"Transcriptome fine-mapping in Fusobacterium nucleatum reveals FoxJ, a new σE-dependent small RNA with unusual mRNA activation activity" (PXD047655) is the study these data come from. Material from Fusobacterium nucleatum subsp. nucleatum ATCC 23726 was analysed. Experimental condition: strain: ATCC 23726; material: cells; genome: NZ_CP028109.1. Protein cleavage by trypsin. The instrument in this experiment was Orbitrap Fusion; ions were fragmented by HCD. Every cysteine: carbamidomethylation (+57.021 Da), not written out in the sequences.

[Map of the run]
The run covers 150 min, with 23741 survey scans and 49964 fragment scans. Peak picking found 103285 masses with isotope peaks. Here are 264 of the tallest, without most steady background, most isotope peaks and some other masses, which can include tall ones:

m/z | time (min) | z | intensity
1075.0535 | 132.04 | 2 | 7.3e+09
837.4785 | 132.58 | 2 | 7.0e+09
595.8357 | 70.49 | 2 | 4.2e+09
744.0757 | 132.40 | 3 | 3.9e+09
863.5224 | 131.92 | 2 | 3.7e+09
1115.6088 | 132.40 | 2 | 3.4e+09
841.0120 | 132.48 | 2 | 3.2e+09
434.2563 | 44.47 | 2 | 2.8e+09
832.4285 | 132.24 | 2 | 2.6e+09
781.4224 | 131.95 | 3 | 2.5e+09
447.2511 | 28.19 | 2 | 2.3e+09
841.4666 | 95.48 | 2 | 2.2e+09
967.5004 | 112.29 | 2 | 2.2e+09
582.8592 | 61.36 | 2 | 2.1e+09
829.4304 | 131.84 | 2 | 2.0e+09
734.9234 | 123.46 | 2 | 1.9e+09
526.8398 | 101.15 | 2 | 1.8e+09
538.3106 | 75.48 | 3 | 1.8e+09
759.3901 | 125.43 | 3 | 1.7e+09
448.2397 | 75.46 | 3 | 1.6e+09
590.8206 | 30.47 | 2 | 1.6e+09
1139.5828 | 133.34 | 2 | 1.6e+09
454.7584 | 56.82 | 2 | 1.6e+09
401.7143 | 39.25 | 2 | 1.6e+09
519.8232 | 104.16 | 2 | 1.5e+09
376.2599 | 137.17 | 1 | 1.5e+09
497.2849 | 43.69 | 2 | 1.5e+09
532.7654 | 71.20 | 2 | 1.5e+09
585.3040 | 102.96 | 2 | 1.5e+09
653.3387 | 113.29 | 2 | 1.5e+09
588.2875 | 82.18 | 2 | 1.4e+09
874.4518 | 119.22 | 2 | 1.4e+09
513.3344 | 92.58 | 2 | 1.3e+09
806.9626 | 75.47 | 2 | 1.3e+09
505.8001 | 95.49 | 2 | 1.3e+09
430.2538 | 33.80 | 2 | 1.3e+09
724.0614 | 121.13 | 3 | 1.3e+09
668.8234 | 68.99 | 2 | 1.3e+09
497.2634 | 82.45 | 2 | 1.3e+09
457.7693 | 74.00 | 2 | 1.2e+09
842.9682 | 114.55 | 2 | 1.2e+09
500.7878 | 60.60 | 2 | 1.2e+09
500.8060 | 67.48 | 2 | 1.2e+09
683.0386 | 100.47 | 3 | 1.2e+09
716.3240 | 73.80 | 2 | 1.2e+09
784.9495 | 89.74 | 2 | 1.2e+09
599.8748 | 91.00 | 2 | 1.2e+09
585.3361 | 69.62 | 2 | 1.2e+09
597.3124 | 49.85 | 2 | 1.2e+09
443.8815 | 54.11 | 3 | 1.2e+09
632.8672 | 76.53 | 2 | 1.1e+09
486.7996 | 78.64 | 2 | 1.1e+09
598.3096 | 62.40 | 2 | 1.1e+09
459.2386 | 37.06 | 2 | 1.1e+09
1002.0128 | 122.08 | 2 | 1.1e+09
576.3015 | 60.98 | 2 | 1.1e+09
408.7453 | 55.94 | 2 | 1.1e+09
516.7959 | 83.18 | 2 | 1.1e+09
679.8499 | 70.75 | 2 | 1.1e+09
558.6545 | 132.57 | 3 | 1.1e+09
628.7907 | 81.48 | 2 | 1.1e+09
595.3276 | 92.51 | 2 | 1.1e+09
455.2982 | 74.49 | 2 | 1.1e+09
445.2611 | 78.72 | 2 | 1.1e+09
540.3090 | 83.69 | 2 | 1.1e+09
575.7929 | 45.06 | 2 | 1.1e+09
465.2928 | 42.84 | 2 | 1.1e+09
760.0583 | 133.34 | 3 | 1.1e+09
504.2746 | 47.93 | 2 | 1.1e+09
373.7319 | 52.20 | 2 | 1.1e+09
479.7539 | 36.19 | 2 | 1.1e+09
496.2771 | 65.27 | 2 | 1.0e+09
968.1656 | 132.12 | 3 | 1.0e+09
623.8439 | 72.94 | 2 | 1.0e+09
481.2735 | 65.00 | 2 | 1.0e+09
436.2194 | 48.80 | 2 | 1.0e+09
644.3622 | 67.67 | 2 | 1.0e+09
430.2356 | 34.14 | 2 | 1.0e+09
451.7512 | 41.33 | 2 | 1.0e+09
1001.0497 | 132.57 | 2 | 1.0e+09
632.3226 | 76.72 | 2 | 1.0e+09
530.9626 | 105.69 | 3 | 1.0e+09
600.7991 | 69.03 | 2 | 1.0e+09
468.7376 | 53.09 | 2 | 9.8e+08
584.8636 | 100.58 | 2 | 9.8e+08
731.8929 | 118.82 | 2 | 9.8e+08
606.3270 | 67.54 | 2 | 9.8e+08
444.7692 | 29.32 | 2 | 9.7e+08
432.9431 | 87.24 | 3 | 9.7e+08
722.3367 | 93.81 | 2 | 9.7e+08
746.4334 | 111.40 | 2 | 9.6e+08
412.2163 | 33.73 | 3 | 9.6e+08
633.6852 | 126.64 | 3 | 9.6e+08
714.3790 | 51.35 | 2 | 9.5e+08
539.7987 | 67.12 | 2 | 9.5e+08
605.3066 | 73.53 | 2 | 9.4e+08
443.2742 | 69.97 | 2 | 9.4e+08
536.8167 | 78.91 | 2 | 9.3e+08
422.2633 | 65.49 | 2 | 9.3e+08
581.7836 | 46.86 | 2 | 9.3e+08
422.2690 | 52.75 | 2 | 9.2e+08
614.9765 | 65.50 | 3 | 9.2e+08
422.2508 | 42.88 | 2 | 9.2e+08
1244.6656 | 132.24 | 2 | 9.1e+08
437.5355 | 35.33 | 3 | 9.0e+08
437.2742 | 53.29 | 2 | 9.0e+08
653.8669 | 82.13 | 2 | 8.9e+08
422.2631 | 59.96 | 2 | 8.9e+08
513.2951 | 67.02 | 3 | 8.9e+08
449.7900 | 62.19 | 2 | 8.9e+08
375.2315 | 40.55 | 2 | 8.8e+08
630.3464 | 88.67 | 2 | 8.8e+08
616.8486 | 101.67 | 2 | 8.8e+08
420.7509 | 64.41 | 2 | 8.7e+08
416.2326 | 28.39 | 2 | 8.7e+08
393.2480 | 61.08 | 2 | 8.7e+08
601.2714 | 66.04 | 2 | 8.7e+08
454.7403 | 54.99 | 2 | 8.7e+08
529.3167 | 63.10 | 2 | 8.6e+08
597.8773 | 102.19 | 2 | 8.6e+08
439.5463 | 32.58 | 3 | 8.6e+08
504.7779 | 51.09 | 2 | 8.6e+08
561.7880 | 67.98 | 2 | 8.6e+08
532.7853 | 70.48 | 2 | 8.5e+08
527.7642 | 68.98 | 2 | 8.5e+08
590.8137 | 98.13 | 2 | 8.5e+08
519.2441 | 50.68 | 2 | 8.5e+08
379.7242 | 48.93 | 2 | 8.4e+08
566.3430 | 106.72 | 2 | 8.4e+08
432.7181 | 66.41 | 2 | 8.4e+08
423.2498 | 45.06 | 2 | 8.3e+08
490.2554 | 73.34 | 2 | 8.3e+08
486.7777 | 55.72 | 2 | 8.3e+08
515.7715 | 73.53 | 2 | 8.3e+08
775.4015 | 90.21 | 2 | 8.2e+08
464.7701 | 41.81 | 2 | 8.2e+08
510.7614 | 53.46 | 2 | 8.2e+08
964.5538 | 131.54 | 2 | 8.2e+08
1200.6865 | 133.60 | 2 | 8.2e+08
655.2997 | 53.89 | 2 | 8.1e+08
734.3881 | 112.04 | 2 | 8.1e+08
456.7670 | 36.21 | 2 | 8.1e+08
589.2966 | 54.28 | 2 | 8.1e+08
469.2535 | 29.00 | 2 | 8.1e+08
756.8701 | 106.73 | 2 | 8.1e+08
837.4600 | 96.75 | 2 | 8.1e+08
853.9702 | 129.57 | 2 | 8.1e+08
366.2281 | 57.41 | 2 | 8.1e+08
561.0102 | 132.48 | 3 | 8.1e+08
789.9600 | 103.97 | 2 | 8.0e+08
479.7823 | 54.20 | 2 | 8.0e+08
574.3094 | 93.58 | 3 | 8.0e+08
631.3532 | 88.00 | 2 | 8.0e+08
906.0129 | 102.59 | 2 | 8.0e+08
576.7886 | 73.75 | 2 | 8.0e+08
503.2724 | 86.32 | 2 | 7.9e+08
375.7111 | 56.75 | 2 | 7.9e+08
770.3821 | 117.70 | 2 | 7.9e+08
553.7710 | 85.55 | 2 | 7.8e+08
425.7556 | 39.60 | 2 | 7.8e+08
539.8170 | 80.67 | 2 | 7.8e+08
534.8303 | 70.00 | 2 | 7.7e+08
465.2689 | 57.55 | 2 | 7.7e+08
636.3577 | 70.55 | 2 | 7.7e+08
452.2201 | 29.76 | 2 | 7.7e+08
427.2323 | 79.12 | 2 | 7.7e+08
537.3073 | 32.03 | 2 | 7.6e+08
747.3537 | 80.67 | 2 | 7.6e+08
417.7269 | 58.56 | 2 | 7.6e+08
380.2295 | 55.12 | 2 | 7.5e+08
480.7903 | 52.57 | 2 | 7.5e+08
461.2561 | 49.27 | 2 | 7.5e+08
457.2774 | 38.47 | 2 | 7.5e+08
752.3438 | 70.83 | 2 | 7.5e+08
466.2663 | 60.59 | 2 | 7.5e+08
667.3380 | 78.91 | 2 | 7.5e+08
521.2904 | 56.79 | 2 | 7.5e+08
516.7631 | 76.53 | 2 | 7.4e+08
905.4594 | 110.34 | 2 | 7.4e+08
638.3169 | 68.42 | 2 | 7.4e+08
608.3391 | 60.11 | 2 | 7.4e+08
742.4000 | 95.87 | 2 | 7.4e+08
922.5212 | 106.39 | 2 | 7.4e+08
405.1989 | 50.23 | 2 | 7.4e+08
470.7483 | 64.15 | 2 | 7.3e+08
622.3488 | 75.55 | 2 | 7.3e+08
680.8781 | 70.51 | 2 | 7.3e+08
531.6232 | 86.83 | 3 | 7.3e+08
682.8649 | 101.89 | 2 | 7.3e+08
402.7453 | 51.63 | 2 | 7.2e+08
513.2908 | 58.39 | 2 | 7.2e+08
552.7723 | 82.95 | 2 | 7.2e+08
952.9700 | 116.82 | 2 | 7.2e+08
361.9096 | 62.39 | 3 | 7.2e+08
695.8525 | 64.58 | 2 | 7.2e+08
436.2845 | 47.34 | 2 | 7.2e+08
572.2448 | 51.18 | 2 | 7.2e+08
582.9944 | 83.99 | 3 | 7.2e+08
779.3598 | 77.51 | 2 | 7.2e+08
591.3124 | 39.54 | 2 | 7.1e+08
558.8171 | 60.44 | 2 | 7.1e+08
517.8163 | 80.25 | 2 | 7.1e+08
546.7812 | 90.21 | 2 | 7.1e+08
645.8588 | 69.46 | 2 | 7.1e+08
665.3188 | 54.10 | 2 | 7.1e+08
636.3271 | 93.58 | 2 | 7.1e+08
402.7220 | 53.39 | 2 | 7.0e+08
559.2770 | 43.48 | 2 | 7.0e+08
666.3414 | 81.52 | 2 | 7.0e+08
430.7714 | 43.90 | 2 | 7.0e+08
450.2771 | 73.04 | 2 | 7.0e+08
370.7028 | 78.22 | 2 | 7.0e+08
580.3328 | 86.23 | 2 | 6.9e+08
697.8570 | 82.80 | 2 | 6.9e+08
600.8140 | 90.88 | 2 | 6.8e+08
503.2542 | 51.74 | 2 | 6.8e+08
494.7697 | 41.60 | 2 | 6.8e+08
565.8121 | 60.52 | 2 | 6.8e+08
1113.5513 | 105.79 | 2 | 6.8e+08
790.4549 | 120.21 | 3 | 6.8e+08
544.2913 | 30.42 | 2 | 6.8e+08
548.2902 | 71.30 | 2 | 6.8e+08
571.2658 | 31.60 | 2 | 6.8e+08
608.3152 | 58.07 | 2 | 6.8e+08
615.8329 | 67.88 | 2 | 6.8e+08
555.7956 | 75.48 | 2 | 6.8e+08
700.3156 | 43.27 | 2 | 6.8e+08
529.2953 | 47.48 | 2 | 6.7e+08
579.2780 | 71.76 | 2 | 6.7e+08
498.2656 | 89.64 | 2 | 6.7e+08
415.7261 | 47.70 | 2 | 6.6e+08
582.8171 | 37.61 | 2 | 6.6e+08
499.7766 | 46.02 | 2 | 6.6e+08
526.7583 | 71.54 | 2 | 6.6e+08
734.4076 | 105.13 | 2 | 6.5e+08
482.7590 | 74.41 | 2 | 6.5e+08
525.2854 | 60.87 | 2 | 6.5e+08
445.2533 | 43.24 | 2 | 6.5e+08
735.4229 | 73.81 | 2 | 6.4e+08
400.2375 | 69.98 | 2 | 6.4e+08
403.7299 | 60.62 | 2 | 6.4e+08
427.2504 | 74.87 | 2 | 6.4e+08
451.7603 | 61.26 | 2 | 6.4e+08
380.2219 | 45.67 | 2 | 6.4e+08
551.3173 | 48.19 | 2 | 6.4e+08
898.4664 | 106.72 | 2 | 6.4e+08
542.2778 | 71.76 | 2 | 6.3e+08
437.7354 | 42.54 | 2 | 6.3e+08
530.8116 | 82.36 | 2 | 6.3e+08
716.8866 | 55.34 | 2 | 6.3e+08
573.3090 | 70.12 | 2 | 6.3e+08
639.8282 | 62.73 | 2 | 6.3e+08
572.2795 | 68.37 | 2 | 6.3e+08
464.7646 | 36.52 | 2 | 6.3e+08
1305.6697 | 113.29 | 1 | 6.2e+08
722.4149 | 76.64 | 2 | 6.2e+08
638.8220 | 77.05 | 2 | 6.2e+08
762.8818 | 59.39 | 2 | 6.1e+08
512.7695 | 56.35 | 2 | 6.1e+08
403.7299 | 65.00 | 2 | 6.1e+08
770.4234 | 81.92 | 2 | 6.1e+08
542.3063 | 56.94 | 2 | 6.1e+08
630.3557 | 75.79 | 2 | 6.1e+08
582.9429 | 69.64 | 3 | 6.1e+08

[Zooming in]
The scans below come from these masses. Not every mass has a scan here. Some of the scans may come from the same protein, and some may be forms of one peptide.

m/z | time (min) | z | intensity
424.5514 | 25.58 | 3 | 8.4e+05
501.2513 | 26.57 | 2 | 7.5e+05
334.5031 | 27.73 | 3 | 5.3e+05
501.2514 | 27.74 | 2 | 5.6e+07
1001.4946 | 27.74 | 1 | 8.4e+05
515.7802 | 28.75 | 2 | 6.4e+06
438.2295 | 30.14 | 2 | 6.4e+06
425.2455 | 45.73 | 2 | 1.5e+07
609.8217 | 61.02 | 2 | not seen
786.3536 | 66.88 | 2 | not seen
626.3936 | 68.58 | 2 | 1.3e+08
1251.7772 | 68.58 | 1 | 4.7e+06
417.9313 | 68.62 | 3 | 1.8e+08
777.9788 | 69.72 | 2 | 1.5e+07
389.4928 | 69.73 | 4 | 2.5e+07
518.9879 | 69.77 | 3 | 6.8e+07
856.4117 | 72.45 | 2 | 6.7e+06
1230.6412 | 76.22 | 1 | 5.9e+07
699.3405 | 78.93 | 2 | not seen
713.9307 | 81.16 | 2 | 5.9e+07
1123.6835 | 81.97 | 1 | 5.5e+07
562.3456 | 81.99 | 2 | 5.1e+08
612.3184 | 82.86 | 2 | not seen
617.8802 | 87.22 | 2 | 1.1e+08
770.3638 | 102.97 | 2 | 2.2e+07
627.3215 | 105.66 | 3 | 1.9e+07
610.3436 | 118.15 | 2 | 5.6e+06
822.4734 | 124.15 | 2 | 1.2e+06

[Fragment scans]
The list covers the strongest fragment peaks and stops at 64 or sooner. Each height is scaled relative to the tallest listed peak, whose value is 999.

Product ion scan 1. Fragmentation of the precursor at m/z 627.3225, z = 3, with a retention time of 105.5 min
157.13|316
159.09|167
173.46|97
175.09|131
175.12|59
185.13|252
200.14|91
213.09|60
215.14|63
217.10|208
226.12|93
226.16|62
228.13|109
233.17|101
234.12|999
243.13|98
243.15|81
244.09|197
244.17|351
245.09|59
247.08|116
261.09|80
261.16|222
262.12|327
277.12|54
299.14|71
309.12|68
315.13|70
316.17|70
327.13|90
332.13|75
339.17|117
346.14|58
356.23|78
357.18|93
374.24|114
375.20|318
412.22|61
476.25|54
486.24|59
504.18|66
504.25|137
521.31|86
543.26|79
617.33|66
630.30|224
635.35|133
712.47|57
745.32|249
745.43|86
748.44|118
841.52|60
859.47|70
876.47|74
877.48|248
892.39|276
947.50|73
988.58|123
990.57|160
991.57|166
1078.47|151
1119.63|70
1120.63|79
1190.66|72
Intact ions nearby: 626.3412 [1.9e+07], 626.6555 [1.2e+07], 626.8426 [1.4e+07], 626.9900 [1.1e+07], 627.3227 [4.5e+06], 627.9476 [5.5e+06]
Fragment ions: 157.13 a2, 185.13 b2, 226.16 y2-18, 244.17 y2, 712.47 y6, 841.52 y7, 988.58 y8, 1119.63 y9, 1120.63 y9 M+1, 1190.66 y10
Best candidate: IAAGDMEAMFELNKLPK via the M+2 peak 0.90
From: Small ribosomal subunit protein uS14 (rpsN, D5RFB6)

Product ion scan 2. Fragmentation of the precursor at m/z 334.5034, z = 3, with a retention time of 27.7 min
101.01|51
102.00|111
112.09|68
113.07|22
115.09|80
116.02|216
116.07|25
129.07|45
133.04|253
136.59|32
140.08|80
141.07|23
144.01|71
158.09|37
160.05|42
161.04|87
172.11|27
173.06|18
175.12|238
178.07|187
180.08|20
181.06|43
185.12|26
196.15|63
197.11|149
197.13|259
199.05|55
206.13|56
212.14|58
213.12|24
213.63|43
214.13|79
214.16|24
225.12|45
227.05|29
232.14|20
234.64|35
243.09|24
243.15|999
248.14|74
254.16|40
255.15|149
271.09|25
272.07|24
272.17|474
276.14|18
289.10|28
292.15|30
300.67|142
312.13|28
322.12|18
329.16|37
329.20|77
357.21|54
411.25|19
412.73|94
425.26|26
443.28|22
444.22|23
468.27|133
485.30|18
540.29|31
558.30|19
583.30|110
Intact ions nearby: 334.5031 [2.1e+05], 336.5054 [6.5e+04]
Fragment ions: 112.09 imm R-17, 133.04 a1, 136.59 y2^2, 158.09 y1-17, 173.06 int(DG), 175.12 y1, 206.13 y3-17^2, 214.13 int(GR), 234.64 y4-17^2, 243.15 y4^2, 254.16 y2-18, 255.15 y2-17, 271.09 b2-18, 272.07 b2-17, 272.17 y2, 289.10 b2, 292.15 y5-17^2, 300.67 y5^2, 329.16 int(DGR), 357.21 y6^2, 411.25 y3-17, 412.73 y7-17^2, 468.27 y4-17, 485.30 y4, 583.30 y5-17
Best candidate: CQLDGRPR 0.99
From: Small ribosomal subunit protein uS14 (rpsN, D5RFB6)

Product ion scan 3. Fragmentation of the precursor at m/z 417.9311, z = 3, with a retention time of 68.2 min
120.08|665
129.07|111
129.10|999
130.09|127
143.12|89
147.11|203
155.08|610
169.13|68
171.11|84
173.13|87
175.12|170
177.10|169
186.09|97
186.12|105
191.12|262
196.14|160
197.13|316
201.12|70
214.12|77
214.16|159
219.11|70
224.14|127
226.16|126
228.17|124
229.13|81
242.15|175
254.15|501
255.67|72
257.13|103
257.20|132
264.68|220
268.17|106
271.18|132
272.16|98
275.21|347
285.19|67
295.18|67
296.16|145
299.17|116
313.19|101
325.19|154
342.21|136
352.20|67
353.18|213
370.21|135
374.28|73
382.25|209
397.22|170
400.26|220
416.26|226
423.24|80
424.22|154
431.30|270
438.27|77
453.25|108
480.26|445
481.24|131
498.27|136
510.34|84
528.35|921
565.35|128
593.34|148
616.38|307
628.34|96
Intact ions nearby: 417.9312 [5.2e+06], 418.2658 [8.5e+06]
Fragment ions: 129.10 y1-18, 130.09 y1-17, 147.11 y1, 186.09 int(GAG), 214.16 a2, 224.14 b2-18, 242.15 b2, 254.15 int(PGV), 257.13 int(AGAG), 257.20 y2-18, 264.68 y5^2, 268.17 int(IPG), 275.21 y2, 285.19 a3, 295.18 b3-18, 296.16 b3-17, 299.17 int(GAGL), 313.19 b3, 342.21 a4, 352.20 b4-18, 353.18 b4-17, 370.21 b4, 374.28 y3, 382.25 int(PGVK), 423.24 b5-18, 424.22 b5-17, 431.30 y4, 480.26 b6-18, 481.24 b6-17, 498.27 b6, 528.35 y5, 593.34 b7-18
Best candidate: QLAGAGLIPGVKK 0.99
From: Small ribosomal subunit protein uS14 (rpsN, D5RFB6)

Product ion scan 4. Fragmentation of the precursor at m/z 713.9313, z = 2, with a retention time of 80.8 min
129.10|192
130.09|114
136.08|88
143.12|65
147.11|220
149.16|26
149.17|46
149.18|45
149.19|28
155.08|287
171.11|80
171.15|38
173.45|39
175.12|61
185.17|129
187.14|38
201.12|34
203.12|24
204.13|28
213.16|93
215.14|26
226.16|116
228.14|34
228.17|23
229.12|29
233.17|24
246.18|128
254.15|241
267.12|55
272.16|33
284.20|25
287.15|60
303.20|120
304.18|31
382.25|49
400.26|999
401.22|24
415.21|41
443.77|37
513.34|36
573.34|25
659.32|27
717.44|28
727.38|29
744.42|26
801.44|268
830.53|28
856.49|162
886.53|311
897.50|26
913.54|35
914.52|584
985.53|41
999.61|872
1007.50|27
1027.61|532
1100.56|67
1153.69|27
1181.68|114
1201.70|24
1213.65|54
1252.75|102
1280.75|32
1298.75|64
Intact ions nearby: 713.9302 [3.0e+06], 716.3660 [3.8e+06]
Fragment ions: 129.10 y1-18, 130.09 y1-17, 143.12 int(GL-28), 147.11 y1, 155.08 int(PG), 171.11 int(GL), 228.17 y2-18, 246.18 y2, 254.15 int(PGV), 284.20 int(GLI), 287.15 b2-17, 303.20 y3, 304.18 b2, 382.25 y4-18, 400.26 y4, 401.22 b8^2, 415.21 b3-17, 513.34 y5, 727.38 b7-17, 744.42 b7, 801.44 b8, 886.53 a9, 897.50 b9-17, 914.52 b9, 999.61 a10, 1027.61 b10, 1153.69 a12, 1181.68 b12, 1252.75 a13, 1280.75 b13
Best candidate: FRQLAGAGLIPGVK 0.99
From: Small ribosomal subunit protein uS14 (rpsN, D5RFB6)

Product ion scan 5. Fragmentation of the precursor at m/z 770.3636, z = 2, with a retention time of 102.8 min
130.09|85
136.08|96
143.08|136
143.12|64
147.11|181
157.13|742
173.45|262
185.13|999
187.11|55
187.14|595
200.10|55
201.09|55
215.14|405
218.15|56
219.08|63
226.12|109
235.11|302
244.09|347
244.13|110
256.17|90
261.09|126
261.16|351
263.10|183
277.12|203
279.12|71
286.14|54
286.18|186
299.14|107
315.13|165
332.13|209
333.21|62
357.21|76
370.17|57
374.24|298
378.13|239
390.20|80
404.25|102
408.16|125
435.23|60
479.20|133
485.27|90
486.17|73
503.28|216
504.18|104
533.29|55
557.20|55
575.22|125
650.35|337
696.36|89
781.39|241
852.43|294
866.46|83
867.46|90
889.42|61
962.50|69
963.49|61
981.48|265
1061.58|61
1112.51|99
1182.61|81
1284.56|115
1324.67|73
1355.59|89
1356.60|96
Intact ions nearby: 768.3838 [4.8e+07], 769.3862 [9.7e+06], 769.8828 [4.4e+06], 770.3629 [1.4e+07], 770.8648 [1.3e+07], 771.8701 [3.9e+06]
Fragment ions: 130.09 y1-17, 143.08 int(AA), 147.11 y1, 157.13 a2, 185.13 b2, 200.10 int(AAG), 201.09 int(EA), 244.09 int(AGD), 244.13 y2-17, 256.17 b3, 261.09 int(ME), 261.16 y2, 277.12 int(FE), 279.12 int(MF), 315.13 int(AAGD), 332.13 int(MEA), 357.21 y3-17, 374.24 y3, 390.20 int(FEL), 408.16 int(MFE), 479.20 int(EAMF), 485.27 y4-18, 503.28 y4, 650.35 y5, 781.39 y6, 852.43 y7, 981.48 y8, 1112.51 y9, 1284.56 y11, 1355.59 y12, 1356.60 y12 M+1
Best candidate: IAAGDMEAMFELNK 0.99
From: Small ribosomal subunit protein uS14 (rpsN, D5RFB6)
Probably mixed in: TLAASIDGIYEASVK (2+, m/z 769.41): 215.14 b2, 286.18 b3, 333.21 y3, 404.25 y4, 533.29 y5, 696.36 y6, 866.46 y8

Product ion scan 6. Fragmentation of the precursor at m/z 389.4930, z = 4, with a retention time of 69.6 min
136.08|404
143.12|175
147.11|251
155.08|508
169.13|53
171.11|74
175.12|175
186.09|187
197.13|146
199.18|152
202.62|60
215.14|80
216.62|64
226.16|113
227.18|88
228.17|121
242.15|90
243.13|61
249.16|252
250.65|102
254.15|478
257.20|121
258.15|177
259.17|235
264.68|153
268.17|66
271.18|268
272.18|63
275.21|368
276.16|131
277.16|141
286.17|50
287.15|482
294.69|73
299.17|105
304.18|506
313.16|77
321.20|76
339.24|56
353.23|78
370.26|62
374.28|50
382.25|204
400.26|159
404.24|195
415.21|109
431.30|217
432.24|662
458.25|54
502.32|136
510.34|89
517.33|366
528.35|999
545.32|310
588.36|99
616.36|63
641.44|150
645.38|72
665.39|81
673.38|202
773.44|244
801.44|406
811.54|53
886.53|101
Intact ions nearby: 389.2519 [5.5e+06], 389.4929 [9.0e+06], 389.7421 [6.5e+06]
Compared with scan 4, this peptide measures about 128.09 Da heavier. Shared peaks include scan 4's b2, b8 and y1. Moved by the same mass: that scan's y2 to 374.28 (y3 here), y3 to 431.30 (y4 here), y4 to 528.35 (y5 here), y5 to 641.44 (y6 here).
Fragment ions: 143.12 int(GL-28), 147.11 y1, 155.08 int(PG), 171.11 int(GL), 186.09 int(GAG), 199.18 int(LI-28), 216.62 b3^2, 227.18 int(LI), 228.17 int(VK), 242.15 int(QL), 254.15 int(PGV), 257.20 y2-18, 264.68 y5^2, 268.17 int(IPG), 275.21 y2, 287.15 b2-17, 299.17 int(GAGL), 304.18 b2, 374.28 y3, 382.25 int(PGVK), 404.24 a3, 415.21 b3-17, 431.30 y4, 432.24 b3, 517.33 a4, 528.35 y5, 545.32 b4, 588.36 a5, 616.36 b5, 641.44 y6, 645.38 a6, 673.38 b6, 773.44 a8, 801.44 b8, 811.54 y8
Best candidate: FRQLAGAGLIPGVKK 0.99
From: Small ribosomal subunit protein uS14 (rpsN, D5RFB6)

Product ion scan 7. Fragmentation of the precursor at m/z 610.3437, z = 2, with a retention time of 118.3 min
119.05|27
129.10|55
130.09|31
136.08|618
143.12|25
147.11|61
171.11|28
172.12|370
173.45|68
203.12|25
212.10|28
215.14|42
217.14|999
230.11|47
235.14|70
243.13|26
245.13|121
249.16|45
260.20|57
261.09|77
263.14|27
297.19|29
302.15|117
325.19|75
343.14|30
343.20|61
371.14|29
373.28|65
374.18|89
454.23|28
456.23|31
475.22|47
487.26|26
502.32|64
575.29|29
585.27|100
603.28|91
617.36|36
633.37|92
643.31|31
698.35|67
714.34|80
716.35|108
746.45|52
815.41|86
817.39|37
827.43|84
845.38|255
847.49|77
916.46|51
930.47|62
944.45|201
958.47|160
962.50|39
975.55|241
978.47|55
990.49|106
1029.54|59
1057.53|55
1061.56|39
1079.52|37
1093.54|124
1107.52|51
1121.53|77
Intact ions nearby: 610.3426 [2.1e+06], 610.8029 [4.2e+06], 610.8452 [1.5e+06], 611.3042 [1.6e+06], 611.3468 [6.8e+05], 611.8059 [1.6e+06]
Fragment ions: 129.10 y1-18, 130.09 y1-17, 147.11 y1, 212.10 int(GAT-18), 217.14 a2, 230.11 int(GAT), 245.13 b2, 260.20 y2, 302.15 b3, 343.20 int(IGAT), 373.28 y3, 374.18 int(IME), 456.23 b5-18, 475.22 int(TIME), 487.26 int(IMEI), 502.32 y4, 633.37 y5, 746.45 y6, 847.49 y7, 975.55 y9
Best candidate: MIGATIMEILK 0.99
From: Chromosomal replication initiator DnaA (HMPREF0397_1509, D5RE74)

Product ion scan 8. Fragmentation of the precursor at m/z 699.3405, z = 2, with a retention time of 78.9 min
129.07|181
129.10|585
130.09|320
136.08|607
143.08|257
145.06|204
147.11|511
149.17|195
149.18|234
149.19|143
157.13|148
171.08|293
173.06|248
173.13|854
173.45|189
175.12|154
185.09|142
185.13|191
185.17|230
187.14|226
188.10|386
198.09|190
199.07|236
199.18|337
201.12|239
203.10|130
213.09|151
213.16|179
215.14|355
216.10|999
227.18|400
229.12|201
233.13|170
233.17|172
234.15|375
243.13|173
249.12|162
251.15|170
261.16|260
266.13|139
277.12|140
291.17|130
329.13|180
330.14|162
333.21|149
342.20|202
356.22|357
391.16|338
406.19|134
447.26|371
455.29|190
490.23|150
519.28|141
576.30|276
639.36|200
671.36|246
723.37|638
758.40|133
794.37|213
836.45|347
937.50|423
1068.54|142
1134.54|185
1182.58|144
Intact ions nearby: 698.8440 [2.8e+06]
Fragment ions: 129.10 y1-18, 130.09 y1-17, 147.11 y1, 188.10 a2, 198.09 b2-18, 199.07 b2-17, 216.10 b2, 234.15 y2, 330.14 b3, 333.21 y3, 391.16 int(FEN), 447.26 y4, 490.23 int(FENV), 576.30 y5, 723.37 y6, 836.45 y7, 937.50 y8, 1068.54 y9, 1182.58 y10
Best candidate: NTNMTIFENVSK 0.99
From: Chromosomal replication initiator DnaA (HMPREF0397_1509, D5RE74)

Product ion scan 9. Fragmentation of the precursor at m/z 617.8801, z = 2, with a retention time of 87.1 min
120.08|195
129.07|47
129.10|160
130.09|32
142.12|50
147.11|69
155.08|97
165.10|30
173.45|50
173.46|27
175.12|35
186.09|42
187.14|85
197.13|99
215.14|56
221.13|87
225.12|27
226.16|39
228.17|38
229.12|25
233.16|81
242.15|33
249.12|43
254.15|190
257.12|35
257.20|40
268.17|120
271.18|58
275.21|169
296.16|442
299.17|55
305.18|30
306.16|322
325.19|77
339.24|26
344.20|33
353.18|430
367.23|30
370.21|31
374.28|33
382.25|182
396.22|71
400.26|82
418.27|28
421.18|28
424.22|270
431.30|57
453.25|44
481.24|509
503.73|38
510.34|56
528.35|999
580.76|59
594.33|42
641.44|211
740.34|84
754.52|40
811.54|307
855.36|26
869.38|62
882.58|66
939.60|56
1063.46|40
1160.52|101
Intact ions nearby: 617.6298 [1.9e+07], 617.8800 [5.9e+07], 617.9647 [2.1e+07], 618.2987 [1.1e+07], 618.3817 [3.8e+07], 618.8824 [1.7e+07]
Compared with scan 3, this peptide measures about 17.03 Da lighter. Shared peaks include that scan's y1, y2, y3, y4 and y5. Moved by the same mass: scan 3's b2 to 225.12, b3 to 296.16, b4 to 353.18, b6 to 481.24.
Fragment ions: 129.07 int(AG), 129.10 y1-18, 130.09 y1-17, 147.11 y1, 155.08 int(PG), 186.09 int(GAG), 197.13 a2, 225.12 b2, 228.17 int(VK), 242.15 int(LAG), 254.15 int(PGV), 257.12 int(AGAG), 257.20 y2-18, 268.17 a3, 275.21 y2, 296.16 b3, 299.17 int(GAGL), 325.19 a4, 353.18 b4, 367.23 int(IPGV), 374.28 y3, 382.25 int(PGVK), 396.22 a5, 424.22 b5, 431.30 y4, 453.25 a6, 481.24 b6, 528.35 y5, 594.33 b7, 641.44 y6, 754.52 y7, 811.54 y8, 882.58 y9, 939.60 y10
Best candidate: [Gln->pyro-Glu]-QLAGAGLIPGVKK 0.99
From: Small ribosomal subunit protein uS14 (rpsN, D5RFB6)

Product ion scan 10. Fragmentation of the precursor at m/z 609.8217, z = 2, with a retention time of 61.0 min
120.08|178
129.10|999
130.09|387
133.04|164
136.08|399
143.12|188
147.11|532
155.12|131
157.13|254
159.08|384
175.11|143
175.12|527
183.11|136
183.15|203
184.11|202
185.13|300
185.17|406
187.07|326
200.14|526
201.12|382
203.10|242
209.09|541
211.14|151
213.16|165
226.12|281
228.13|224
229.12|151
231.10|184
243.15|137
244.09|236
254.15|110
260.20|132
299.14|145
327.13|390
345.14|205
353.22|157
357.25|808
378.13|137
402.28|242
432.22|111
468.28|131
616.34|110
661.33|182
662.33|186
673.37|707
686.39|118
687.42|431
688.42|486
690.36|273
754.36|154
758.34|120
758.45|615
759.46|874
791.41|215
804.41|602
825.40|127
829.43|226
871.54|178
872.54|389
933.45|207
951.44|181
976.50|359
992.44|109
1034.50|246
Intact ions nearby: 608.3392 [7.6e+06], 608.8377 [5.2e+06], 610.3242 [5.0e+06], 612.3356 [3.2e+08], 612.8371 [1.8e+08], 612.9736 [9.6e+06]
Fragment ions: 120.08 imm F, 129.10 y1-18, 130.09 y1-17, 147.11 y1, 226.12 b2-17, 243.15 b2, 260.20 y2, 357.25 y3, 468.28 y4-18, 829.43 y7, 976.50 y8
Best candidate: NKFDDIEPIK 0.99
From: Uncharacterized protein (HMPREF0397_0948, D5RCL3)

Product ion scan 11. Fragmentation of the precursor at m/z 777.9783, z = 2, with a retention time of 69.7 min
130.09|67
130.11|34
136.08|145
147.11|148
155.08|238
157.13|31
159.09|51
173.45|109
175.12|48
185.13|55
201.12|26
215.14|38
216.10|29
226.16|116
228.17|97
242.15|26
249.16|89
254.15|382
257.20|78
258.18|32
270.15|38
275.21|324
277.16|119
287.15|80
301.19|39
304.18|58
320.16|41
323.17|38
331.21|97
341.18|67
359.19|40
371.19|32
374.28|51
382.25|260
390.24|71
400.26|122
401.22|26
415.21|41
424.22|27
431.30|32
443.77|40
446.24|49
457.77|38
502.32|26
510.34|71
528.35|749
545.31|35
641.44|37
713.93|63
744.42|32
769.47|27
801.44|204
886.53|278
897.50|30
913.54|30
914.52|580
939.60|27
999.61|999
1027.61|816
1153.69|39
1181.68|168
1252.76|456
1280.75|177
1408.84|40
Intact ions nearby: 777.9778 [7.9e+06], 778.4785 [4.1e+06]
Same neutral mass as scan 6, in a different charge state and at about the same time. Recurring here: scan 6's b2, b8, y1, y2, y3, y4, y5 and y6.
Fragment ions: 130.09 y1-17, 147.11 y1, 155.08 int(PG), 157.13 int(LA-28), 185.13 int(LA), 228.17 int(VK), 242.15 int(QL), 254.15 int(PGV), 257.20 y2-18, 258.18 y2-17, 275.21 y2, 287.15 b2-17, 304.18 b2, 374.28 y3, 382.25 int(PGVK), 401.22 b8^2, 415.21 b3-17, 431.30 y4, 457.77 b9^2, 528.35 y5, 641.44 y6, 744.42 b7, 769.47 precursor-17^2, 801.44 b8, 886.53 a9, 897.50 b9-17, 914.52 b9, 939.60 y10, 999.61 a10, 1027.61 b10, 1153.69 a12, 1181.68 b12, 1252.76 a13, 1280.75 b13, 1408.84 b14
Best candidate: FRQLAGAGLIPGVKK 0.99
From: Small ribosomal subunit protein uS14 (rpsN, D5RFB6)

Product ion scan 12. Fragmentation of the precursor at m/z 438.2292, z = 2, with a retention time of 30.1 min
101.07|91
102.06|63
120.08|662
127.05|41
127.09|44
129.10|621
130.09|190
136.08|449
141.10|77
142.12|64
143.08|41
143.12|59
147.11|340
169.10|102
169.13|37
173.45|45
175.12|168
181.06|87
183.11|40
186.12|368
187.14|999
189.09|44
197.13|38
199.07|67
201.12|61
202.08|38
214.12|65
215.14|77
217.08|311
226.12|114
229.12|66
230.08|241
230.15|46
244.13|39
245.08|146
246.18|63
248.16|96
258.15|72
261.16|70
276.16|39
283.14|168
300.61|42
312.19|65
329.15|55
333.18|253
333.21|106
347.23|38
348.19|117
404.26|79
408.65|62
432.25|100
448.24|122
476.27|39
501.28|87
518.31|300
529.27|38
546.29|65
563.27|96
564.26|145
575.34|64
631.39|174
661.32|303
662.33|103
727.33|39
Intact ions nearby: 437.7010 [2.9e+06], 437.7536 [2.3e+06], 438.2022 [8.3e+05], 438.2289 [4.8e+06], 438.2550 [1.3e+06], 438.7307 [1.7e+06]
Fragment ions: 102.06 imm E, 129.10 y1-18, 130.09 y1-17, 147.11 y1, 187.14 a2, 197.13 b2-18, 215.14 b2, 258.15 y2-18, 276.16 y2, 329.15 int(DNV), 333.18 y3, 432.25 y4, 546.29 y5, 661.32 y6
Best candidate: TIDNVGEK 0.99
From: Chromosomal replication initiator DnaA (HMPREF0397_1509, D5RE74)

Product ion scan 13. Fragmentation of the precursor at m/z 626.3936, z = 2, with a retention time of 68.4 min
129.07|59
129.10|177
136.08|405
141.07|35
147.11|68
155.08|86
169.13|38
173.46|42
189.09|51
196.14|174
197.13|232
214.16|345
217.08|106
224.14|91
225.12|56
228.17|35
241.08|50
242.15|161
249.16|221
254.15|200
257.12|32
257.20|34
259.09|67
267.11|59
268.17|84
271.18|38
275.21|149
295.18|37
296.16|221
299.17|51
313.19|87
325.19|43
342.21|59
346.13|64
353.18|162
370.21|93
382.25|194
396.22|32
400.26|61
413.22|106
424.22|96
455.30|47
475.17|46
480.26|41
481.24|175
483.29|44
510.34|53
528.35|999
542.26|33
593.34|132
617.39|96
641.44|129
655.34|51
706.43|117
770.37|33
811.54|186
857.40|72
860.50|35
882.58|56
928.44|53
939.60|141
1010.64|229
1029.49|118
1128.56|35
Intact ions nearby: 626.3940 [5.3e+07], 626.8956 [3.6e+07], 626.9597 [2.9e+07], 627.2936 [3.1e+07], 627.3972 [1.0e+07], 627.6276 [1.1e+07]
Same neutral mass as scan 3, in a different charge state and at about the same time. The peaks in common include scan 3's b2, b3, b4, y1, y2 and y5.
Fragment ions: 129.07 int(AG), 129.10 y1-18, 147.11 y1, 155.08 int(PG), 214.16 a2, 224.14 b2-18, 225.12 b2-17, 228.17 int(VK), 242.15 b2, 254.15 int(PGV), 257.12 int(AGAG), 257.20 y2-18, 268.17 int(IPG), 275.21 y2, 295.18 b3-18, 296.16 b3-17, 299.17 int(GAGL), 313.19 b3, 342.21 a4, 353.18 b4-17, 370.21 b4, 382.25 int(PGVK), 424.22 b5-17, 480.26 b6-18, 481.24 b6-17, 528.35 y5, 593.34 b7-18, 617.39 precursor-18^2, 641.44 y6, 706.43 b8-18, 811.54 y8, 860.50 b10-18, 882.58 y9, 939.60 y10, 1010.64 y11
Best candidate: QLAGAGLIPGVKK 0.99
From: Small ribosomal subunit protein uS14 (rpsN, D5RFB6)

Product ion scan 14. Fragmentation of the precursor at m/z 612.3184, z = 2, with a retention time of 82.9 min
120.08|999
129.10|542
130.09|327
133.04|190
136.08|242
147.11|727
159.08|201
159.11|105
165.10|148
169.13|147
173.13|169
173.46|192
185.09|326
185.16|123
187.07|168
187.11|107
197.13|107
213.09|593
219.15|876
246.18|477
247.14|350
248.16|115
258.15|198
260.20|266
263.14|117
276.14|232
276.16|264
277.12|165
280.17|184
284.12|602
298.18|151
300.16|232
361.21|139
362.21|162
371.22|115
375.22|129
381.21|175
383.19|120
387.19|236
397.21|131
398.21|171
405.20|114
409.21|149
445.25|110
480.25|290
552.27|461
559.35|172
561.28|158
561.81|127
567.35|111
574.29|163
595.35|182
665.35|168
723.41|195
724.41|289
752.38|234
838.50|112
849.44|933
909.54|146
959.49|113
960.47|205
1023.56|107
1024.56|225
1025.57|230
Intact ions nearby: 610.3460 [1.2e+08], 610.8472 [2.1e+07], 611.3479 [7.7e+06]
Fragment ions: 120.08 imm F, 129.10 y1-18, 130.09 y1-17, 147.11 y1, 185.09 int(PS), 219.15 a2, 247.14 b2, 258.15 y2-18, 276.14 int(FQ), 276.16 y2, 277.12 int(FE), 280.17 int(PSI-18), 298.18 int(PSI), 387.19 y3-18, 405.20 y3, 445.25 int(PSIF), 480.25 y8-18^2, 552.27 y4, 574.29 int(PSIFE), 665.35 y5, 752.38 y6, 849.44 y7, 959.49 y8-18, 960.47 y8-17
Best candidate: VFQPSIFEEK 0.99
From: Chromosomal replication initiator DnaA (HMPREF0397_1509, D5RE74)

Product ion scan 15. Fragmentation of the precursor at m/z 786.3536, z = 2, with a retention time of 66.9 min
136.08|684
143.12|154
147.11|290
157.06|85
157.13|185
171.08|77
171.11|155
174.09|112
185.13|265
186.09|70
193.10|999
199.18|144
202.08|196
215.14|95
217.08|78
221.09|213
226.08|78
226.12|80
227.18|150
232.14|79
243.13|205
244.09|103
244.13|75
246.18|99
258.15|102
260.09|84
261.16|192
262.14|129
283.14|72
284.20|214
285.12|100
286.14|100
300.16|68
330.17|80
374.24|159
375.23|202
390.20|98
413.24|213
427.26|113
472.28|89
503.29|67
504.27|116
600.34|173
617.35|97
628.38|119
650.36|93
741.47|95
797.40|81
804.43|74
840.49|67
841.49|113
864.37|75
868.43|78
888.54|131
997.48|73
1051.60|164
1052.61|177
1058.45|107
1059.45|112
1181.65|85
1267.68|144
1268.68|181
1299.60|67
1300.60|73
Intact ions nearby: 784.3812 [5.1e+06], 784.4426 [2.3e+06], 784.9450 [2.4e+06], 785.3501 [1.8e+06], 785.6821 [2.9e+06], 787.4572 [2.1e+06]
Relative to scan 5, this peptide measures about 31.98 Da heavier. The peaks in common include scan 5's b2, y1, y2, y3, y4 and y5.
Fragment ions: 147.11 y1, 157.13 a2, 185.13 b2, 244.13 y2-17, 261.16 y2, 374.24 y3, 503.29 y4, 650.36 y5, 797.40 y6, 804.43 y7-64, 868.43 y7, 997.48 y8
Best candidate: IAAGDM[Oxidation]EAM[Oxidation]FELNK 0.90
From: Small ribosomal subunit protein uS14 (rpsN, D5RFB6)
Probably mixed in: NSTSEYFIRPEVK (2+, m/z 785.40): 202.08 b2, 246.18 y2, 375.23 y3, 472.28 y4, 628.38 y5, 741.47 y6, 888.54 y7, 1051.60 y8

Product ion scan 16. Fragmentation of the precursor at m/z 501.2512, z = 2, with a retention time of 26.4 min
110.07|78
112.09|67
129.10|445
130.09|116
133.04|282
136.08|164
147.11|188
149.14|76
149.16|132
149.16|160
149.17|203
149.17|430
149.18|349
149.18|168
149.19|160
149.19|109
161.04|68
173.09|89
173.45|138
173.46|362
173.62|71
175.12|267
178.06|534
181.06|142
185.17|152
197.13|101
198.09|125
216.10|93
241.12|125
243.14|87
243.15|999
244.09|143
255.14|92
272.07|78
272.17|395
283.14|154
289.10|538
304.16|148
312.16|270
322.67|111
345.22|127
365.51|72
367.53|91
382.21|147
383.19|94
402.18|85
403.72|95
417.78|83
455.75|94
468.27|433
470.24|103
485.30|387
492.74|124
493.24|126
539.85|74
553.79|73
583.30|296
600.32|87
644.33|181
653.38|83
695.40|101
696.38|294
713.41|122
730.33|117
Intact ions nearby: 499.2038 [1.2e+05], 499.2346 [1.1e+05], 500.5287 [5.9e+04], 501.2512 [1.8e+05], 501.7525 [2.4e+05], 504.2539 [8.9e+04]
Same neutral mass as scan 2, at another charge. The peaks in common include scan 2's b2, y1, y2, y4 and y4^2.
Fragment ions: 112.09 imm R-17, 133.04 a1, 175.12 y1, 243.15 y4^2, 255.14 y2-17, 272.07 b2-17, 272.17 y2, 289.10 b2, 402.18 b3, 468.27 y4-17, 485.30 y4, 492.74 precursor-17^2, 493.24 precursor-17^2 M+1, 583.30 y5-17, 600.32 y5, 695.40 y6-18, 696.38 y6-17, 713.41 y6, 730.33 b6
Best candidate: CQLDGRPR 0.99
From: Small ribosomal subunit protein uS14 (rpsN, D5RFB6)

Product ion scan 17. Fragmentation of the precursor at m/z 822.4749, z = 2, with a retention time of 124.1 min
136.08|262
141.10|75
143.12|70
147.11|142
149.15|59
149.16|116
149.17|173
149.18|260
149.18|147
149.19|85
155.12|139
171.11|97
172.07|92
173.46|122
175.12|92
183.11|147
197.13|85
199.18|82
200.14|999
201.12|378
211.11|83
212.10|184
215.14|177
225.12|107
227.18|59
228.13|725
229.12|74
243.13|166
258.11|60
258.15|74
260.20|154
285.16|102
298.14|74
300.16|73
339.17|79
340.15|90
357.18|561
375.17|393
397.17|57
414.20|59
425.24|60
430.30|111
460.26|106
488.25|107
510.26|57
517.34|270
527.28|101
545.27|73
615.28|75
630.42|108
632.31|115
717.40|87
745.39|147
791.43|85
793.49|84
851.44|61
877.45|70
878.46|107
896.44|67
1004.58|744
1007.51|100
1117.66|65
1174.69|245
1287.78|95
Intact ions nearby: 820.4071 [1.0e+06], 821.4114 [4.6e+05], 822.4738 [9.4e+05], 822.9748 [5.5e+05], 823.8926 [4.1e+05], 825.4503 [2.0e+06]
Fragment ions: 136.08 imm Y, 143.12 int(IG-28), 147.11 y1, 171.11 int(IG), 183.11 int(IS-18), 199.18 int(IL-28), 200.14 a2, 201.12 int(IS), 211.11 b2-17, 212.10 int(PN), 215.14 int(IE-28), 225.12 int(IE-18), 227.18 int(IL), 228.13 b2, 243.13 int(IE), 258.15 int(ISG), 260.20 y2, 300.16 int(EIG), 339.17 b3-18, 340.15 b3-17, 357.18 b3, 375.17 int(PNY), 430.30 y4, 488.25 int(LPNY), 510.26 b5-17, 517.34 y5, 527.28 b5, 630.42 y6, 632.31 int(PNYISG), 793.49 y7, 1004.58 y9, 1117.66 y10, 1174.69 y11, 1287.78 y12
Best candidate: NIEIGLPNYISGILK 0.99
From: Chromosomal replication initiator DnaA (HMPREF0397_1509, D5RE74)

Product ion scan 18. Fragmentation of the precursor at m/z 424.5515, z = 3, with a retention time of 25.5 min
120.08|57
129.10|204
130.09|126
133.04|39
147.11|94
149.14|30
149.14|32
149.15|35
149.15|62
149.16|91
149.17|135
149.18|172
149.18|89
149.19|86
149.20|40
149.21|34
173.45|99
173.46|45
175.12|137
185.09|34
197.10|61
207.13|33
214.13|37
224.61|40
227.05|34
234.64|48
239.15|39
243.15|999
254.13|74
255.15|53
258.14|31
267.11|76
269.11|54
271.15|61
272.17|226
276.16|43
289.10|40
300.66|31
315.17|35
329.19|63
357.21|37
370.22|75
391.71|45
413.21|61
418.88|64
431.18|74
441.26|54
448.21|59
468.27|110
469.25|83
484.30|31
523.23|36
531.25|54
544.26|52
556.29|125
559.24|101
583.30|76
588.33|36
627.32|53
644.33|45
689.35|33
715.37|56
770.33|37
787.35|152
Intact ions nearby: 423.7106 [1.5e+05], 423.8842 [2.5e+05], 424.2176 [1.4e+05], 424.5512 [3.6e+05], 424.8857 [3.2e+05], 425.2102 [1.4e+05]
Compared with scan 2, this peptide measures about 270.14 Da heavier. The peaks in common include scan 2's y1, y2, y4^2, y5^2 and y6^2. Moved by the same mass: that scan's b2 to 559.24 (b4 here).
Fragment ions: 133.04 imm C(cam), 175.12 y1, 214.13 int(GR), 234.64 y4-17^2, 243.15 y4^2, 254.13 b2-17, 255.15 y2-17, 271.15 b2, 272.17 y2, 289.10 int(CQ), 300.66 y5^2, 357.21 y6^2, 418.88 precursor-17^3, 431.18 b3, 468.27 y4-17, 531.25 a4, 559.24 b4, 583.30 y5-17, 770.33 b6-17, 787.35 b6
Best candidate: NRCQLDGRPR 0.99
From: Small ribosomal subunit protein uS14 (rpsN, D5RFB6)
Probably mixed in: VRNANAVMHEK (3+, m/z 423.56): 147.11 y1, 276.16 y2, 370.22 b3, 413.21 y3, 441.26 b4, 544.26 y4

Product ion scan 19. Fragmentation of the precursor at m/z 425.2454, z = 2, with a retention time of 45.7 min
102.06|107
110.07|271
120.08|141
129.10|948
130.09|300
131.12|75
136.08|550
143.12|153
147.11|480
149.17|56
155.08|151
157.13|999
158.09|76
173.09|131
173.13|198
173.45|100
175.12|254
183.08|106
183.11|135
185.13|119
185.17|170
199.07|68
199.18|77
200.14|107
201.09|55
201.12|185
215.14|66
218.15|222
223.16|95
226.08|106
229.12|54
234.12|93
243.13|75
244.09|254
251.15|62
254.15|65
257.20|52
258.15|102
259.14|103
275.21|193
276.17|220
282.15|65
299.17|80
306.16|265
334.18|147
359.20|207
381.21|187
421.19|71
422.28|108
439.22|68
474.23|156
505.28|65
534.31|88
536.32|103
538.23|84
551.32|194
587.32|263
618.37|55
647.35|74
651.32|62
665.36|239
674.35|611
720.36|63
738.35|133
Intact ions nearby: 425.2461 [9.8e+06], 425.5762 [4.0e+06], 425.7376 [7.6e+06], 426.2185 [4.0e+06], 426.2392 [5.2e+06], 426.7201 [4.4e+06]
Fragment ions: 102.06 imm E, 120.08 imm F, 129.10 y1-18, 130.09 y1-17, 147.11 y1, 157.13 a2, 185.13 b2, 276.17 y2-18, 282.15 b3-17, 299.17 b3, 422.28 y3, 551.32 y4, 647.35 y5-18, 665.36 y5
Best candidate: IANEKFK 0.75; alternatively LANYLQK 0.10; alternatively none of these 0.15
More than one peptide fits the precursor and some of the fragments.
From: TolC family protein (PSR69_03535, A0AAX3MD76), if the peptide is right

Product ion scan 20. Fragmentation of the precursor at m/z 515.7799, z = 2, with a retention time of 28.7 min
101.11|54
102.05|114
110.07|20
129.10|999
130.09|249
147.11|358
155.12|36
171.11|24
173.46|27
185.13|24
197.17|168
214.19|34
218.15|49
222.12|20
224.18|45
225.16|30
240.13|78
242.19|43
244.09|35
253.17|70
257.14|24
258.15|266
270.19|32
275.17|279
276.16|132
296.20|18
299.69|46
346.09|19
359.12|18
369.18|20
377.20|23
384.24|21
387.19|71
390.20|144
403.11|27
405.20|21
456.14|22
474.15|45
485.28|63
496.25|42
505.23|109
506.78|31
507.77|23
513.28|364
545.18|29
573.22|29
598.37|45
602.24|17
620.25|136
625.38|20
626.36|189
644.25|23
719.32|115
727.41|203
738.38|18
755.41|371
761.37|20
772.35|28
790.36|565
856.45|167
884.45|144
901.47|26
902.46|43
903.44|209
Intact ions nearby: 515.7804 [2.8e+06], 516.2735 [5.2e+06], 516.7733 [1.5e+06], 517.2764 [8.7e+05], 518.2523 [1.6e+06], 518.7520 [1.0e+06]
Fragment ions: 101.11 imm K, 102.05 imm E, 129.10 y1-18, 130.09 y1-17, 147.11 y1, 253.17 b2-17, 257.14 b4^2, 258.15 y2-18, 270.19 b2, 276.16 y2, 384.24 b3, 387.19 y3-18, 405.20 y3, 485.28 a4, 496.25 b4-17, 506.78 precursor-18^2, 513.28 b4, 598.37 a5, 626.36 b5, 727.41 a6, 738.38 b6-17, 755.41 b6, 761.37 y6, 856.45 a7, 884.45 b7
Best candidate: IRNEIEEK 0.99
From: Chromosomal replication initiator DnaA (HMPREF0397_1509, D5RE74)

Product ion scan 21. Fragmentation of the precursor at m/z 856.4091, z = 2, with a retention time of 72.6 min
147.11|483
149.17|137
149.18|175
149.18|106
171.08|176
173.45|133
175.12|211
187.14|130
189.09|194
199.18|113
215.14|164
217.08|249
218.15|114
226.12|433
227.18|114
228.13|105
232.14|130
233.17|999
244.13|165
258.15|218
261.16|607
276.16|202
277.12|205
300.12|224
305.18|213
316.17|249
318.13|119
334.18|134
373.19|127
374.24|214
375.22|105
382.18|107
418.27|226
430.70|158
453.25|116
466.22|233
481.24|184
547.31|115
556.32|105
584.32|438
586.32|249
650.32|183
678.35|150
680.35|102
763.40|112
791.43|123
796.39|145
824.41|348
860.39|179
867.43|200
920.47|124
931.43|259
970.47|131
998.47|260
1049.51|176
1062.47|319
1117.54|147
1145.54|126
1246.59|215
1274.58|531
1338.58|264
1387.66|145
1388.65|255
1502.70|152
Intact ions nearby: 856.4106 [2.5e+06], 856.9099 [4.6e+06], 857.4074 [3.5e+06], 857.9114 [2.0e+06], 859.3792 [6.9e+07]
Compared with scan 15, the neutral mass is about 140.11 Da heavier. The peaks in common include scan 15's y1, y2 and y3.
Fragment ions: 147.11 y1, 244.13 y2-17, 261.16 y2, 374.24 y3, 430.70 b8^2, 466.22 b9^2, 556.32 a6, 584.32 b6, 796.39 b8-64, 824.41 precursor-64^2, 860.39 b8, 867.43 b9-64, 931.43 b9, 998.47 b10-64, 1062.47 b10, 1145.54 b11-64, 1274.58 b12-64, 1338.58 b12, 1387.66 b13-64
Best candidate: RIAAGDM[Oxidation]EAMFELNK 0.99
From: Small ribosomal subunit protein uS14 (rpsN, D5RFB6)

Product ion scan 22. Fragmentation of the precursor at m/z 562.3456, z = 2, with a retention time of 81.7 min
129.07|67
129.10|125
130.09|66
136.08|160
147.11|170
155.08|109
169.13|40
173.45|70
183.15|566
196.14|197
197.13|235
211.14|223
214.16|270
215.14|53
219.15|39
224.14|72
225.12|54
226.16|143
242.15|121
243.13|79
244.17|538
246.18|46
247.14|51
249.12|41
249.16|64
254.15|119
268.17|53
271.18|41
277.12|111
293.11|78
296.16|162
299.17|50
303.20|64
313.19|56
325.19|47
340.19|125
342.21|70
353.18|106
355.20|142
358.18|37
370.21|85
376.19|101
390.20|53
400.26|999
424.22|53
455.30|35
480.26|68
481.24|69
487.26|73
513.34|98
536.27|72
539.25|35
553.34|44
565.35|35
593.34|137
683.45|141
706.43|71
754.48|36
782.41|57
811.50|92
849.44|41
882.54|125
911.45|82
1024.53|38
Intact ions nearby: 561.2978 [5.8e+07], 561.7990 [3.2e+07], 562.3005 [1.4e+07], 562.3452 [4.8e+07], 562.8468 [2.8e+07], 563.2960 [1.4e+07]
Against scan 3, this peptide measures about 128.09 Da lighter. Recurring here: scan 3's b2, b3, b4 and y1. Moved by the same mass: that scan's y3 to 246.18 (y2 here), y4 to 303.20 (y3 here), y5 to 400.26 (y4 here).
Fragment ions: 129.07 int(AG), 129.10 y1-18, 130.09 y1-17, 147.11 y1, 155.08 int(PG), 183.15 int(IP-28), 211.14 int(IP), 214.16 a2, 224.14 b2-18, 225.12 b2-17, 242.15 b2, 246.18 y2, 254.15 int(PGV), 268.17 int(IPG), 296.16 b3-17, 299.17 int(GAGL), 303.20 y3, 313.19 b3, 342.21 a4, 353.18 b4-17, 370.21 b4, 400.26 y4, 424.22 b5-17, 480.26 b6-18, 481.24 b6-17, 513.34 y5, 553.34 precursor-18^2, 593.34 b7-18, 683.45 y7, 706.43 b8-18, 754.48 y8, 811.50 y9, 882.54 y10
Best candidate: QLAGAGLIPGVK 0.99
From: Small ribosomal subunit protein uS14 (rpsN, D5RFB6)

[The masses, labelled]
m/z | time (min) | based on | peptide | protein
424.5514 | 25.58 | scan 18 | NRCQLDGRPR | rpsN
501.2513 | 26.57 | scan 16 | CQLDGRPR | rpsN
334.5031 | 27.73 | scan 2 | CQLDGRPR | rpsN
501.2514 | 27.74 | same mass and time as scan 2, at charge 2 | CQLDGRPR | rpsN
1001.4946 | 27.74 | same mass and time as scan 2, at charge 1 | CQLDGRPR | rpsN
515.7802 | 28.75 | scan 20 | IRNEIEEK | Chromosomal replication initiator DnaA (D5RE74)
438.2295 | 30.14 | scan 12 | TIDNVGEK | Chromosomal replication initiator DnaA (D5RE74)
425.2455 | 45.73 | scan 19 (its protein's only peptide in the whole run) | IANEKFK (uncertain) | TolC family protein (A0AAX3MD76), if the peptide is right (rests on one peptide)
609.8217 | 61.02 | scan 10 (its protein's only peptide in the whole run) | NKFDDIEPIK | Uncharacterized protein (D5RCL3) (rests on one peptide)
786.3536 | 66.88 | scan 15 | IAAGDM[Oxidation]EAM[Oxidation]FELNK | rpsN
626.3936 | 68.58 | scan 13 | QLAGAGLIPGVKK | rpsN
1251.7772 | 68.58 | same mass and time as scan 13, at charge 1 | QLAGAGLIPGVKK | rpsN
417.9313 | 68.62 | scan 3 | QLAGAGLIPGVKK | rpsN
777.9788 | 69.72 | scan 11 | FRQLAGAGLIPGVKK | rpsN
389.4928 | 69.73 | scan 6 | FRQLAGAGLIPGVKK | rpsN
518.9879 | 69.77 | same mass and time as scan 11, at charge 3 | FRQLAGAGLIPGVKK | rpsN
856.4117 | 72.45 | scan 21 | RIAAGDM[Oxidation]EAMFELNK | rpsN
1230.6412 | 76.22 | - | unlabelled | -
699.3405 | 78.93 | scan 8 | NTNMTIFENVSK | Chromosomal replication initiator DnaA (D5RE74)
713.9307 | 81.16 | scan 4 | FRQLAGAGLIPGVK | rpsN
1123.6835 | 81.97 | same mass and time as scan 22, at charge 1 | QLAGAGLIPGVK | rpsN
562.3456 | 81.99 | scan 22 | QLAGAGLIPGVK | rpsN
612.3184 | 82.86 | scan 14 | VFQPSIFEEK | Chromosomal replication initiator DnaA (D5RE74)
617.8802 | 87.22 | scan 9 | [Gln->pyro-Glu]-QLAGAGLIPGVKK | rpsN
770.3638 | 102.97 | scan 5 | IAAGDMEAMFELNK | rpsN
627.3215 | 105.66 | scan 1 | IAAGDMEAMFELNKLPK via the M+2 peak | rpsN
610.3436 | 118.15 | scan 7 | MIGATIMEILK | Chromosomal replication initiator DnaA (D5RE74)
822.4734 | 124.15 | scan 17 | NIEIGLPNYISGILK | Chromosomal replication initiator DnaA (D5RE74)

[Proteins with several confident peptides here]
- Scans 1, 2, 3, 4, 5, 6, 9, 11, 13, 15, 16, 18, 21 and 22: 9 peptides of Small ribosomal subunit protein uS14 (rpsN, D5RFB6). These scans cover residues 30-47, 56-65 and 78-92 of its 95 residues.
- Scans 7, 8, 12, 14, 17 and 20: 6 peptides of Chromosomal replication initiator DnaA (HMPREF0397_1509, D5RE74). These scans cover residues 122-131, 449-463, 475-486, 547-554, 574-581 and 612-622 of its 637 residues.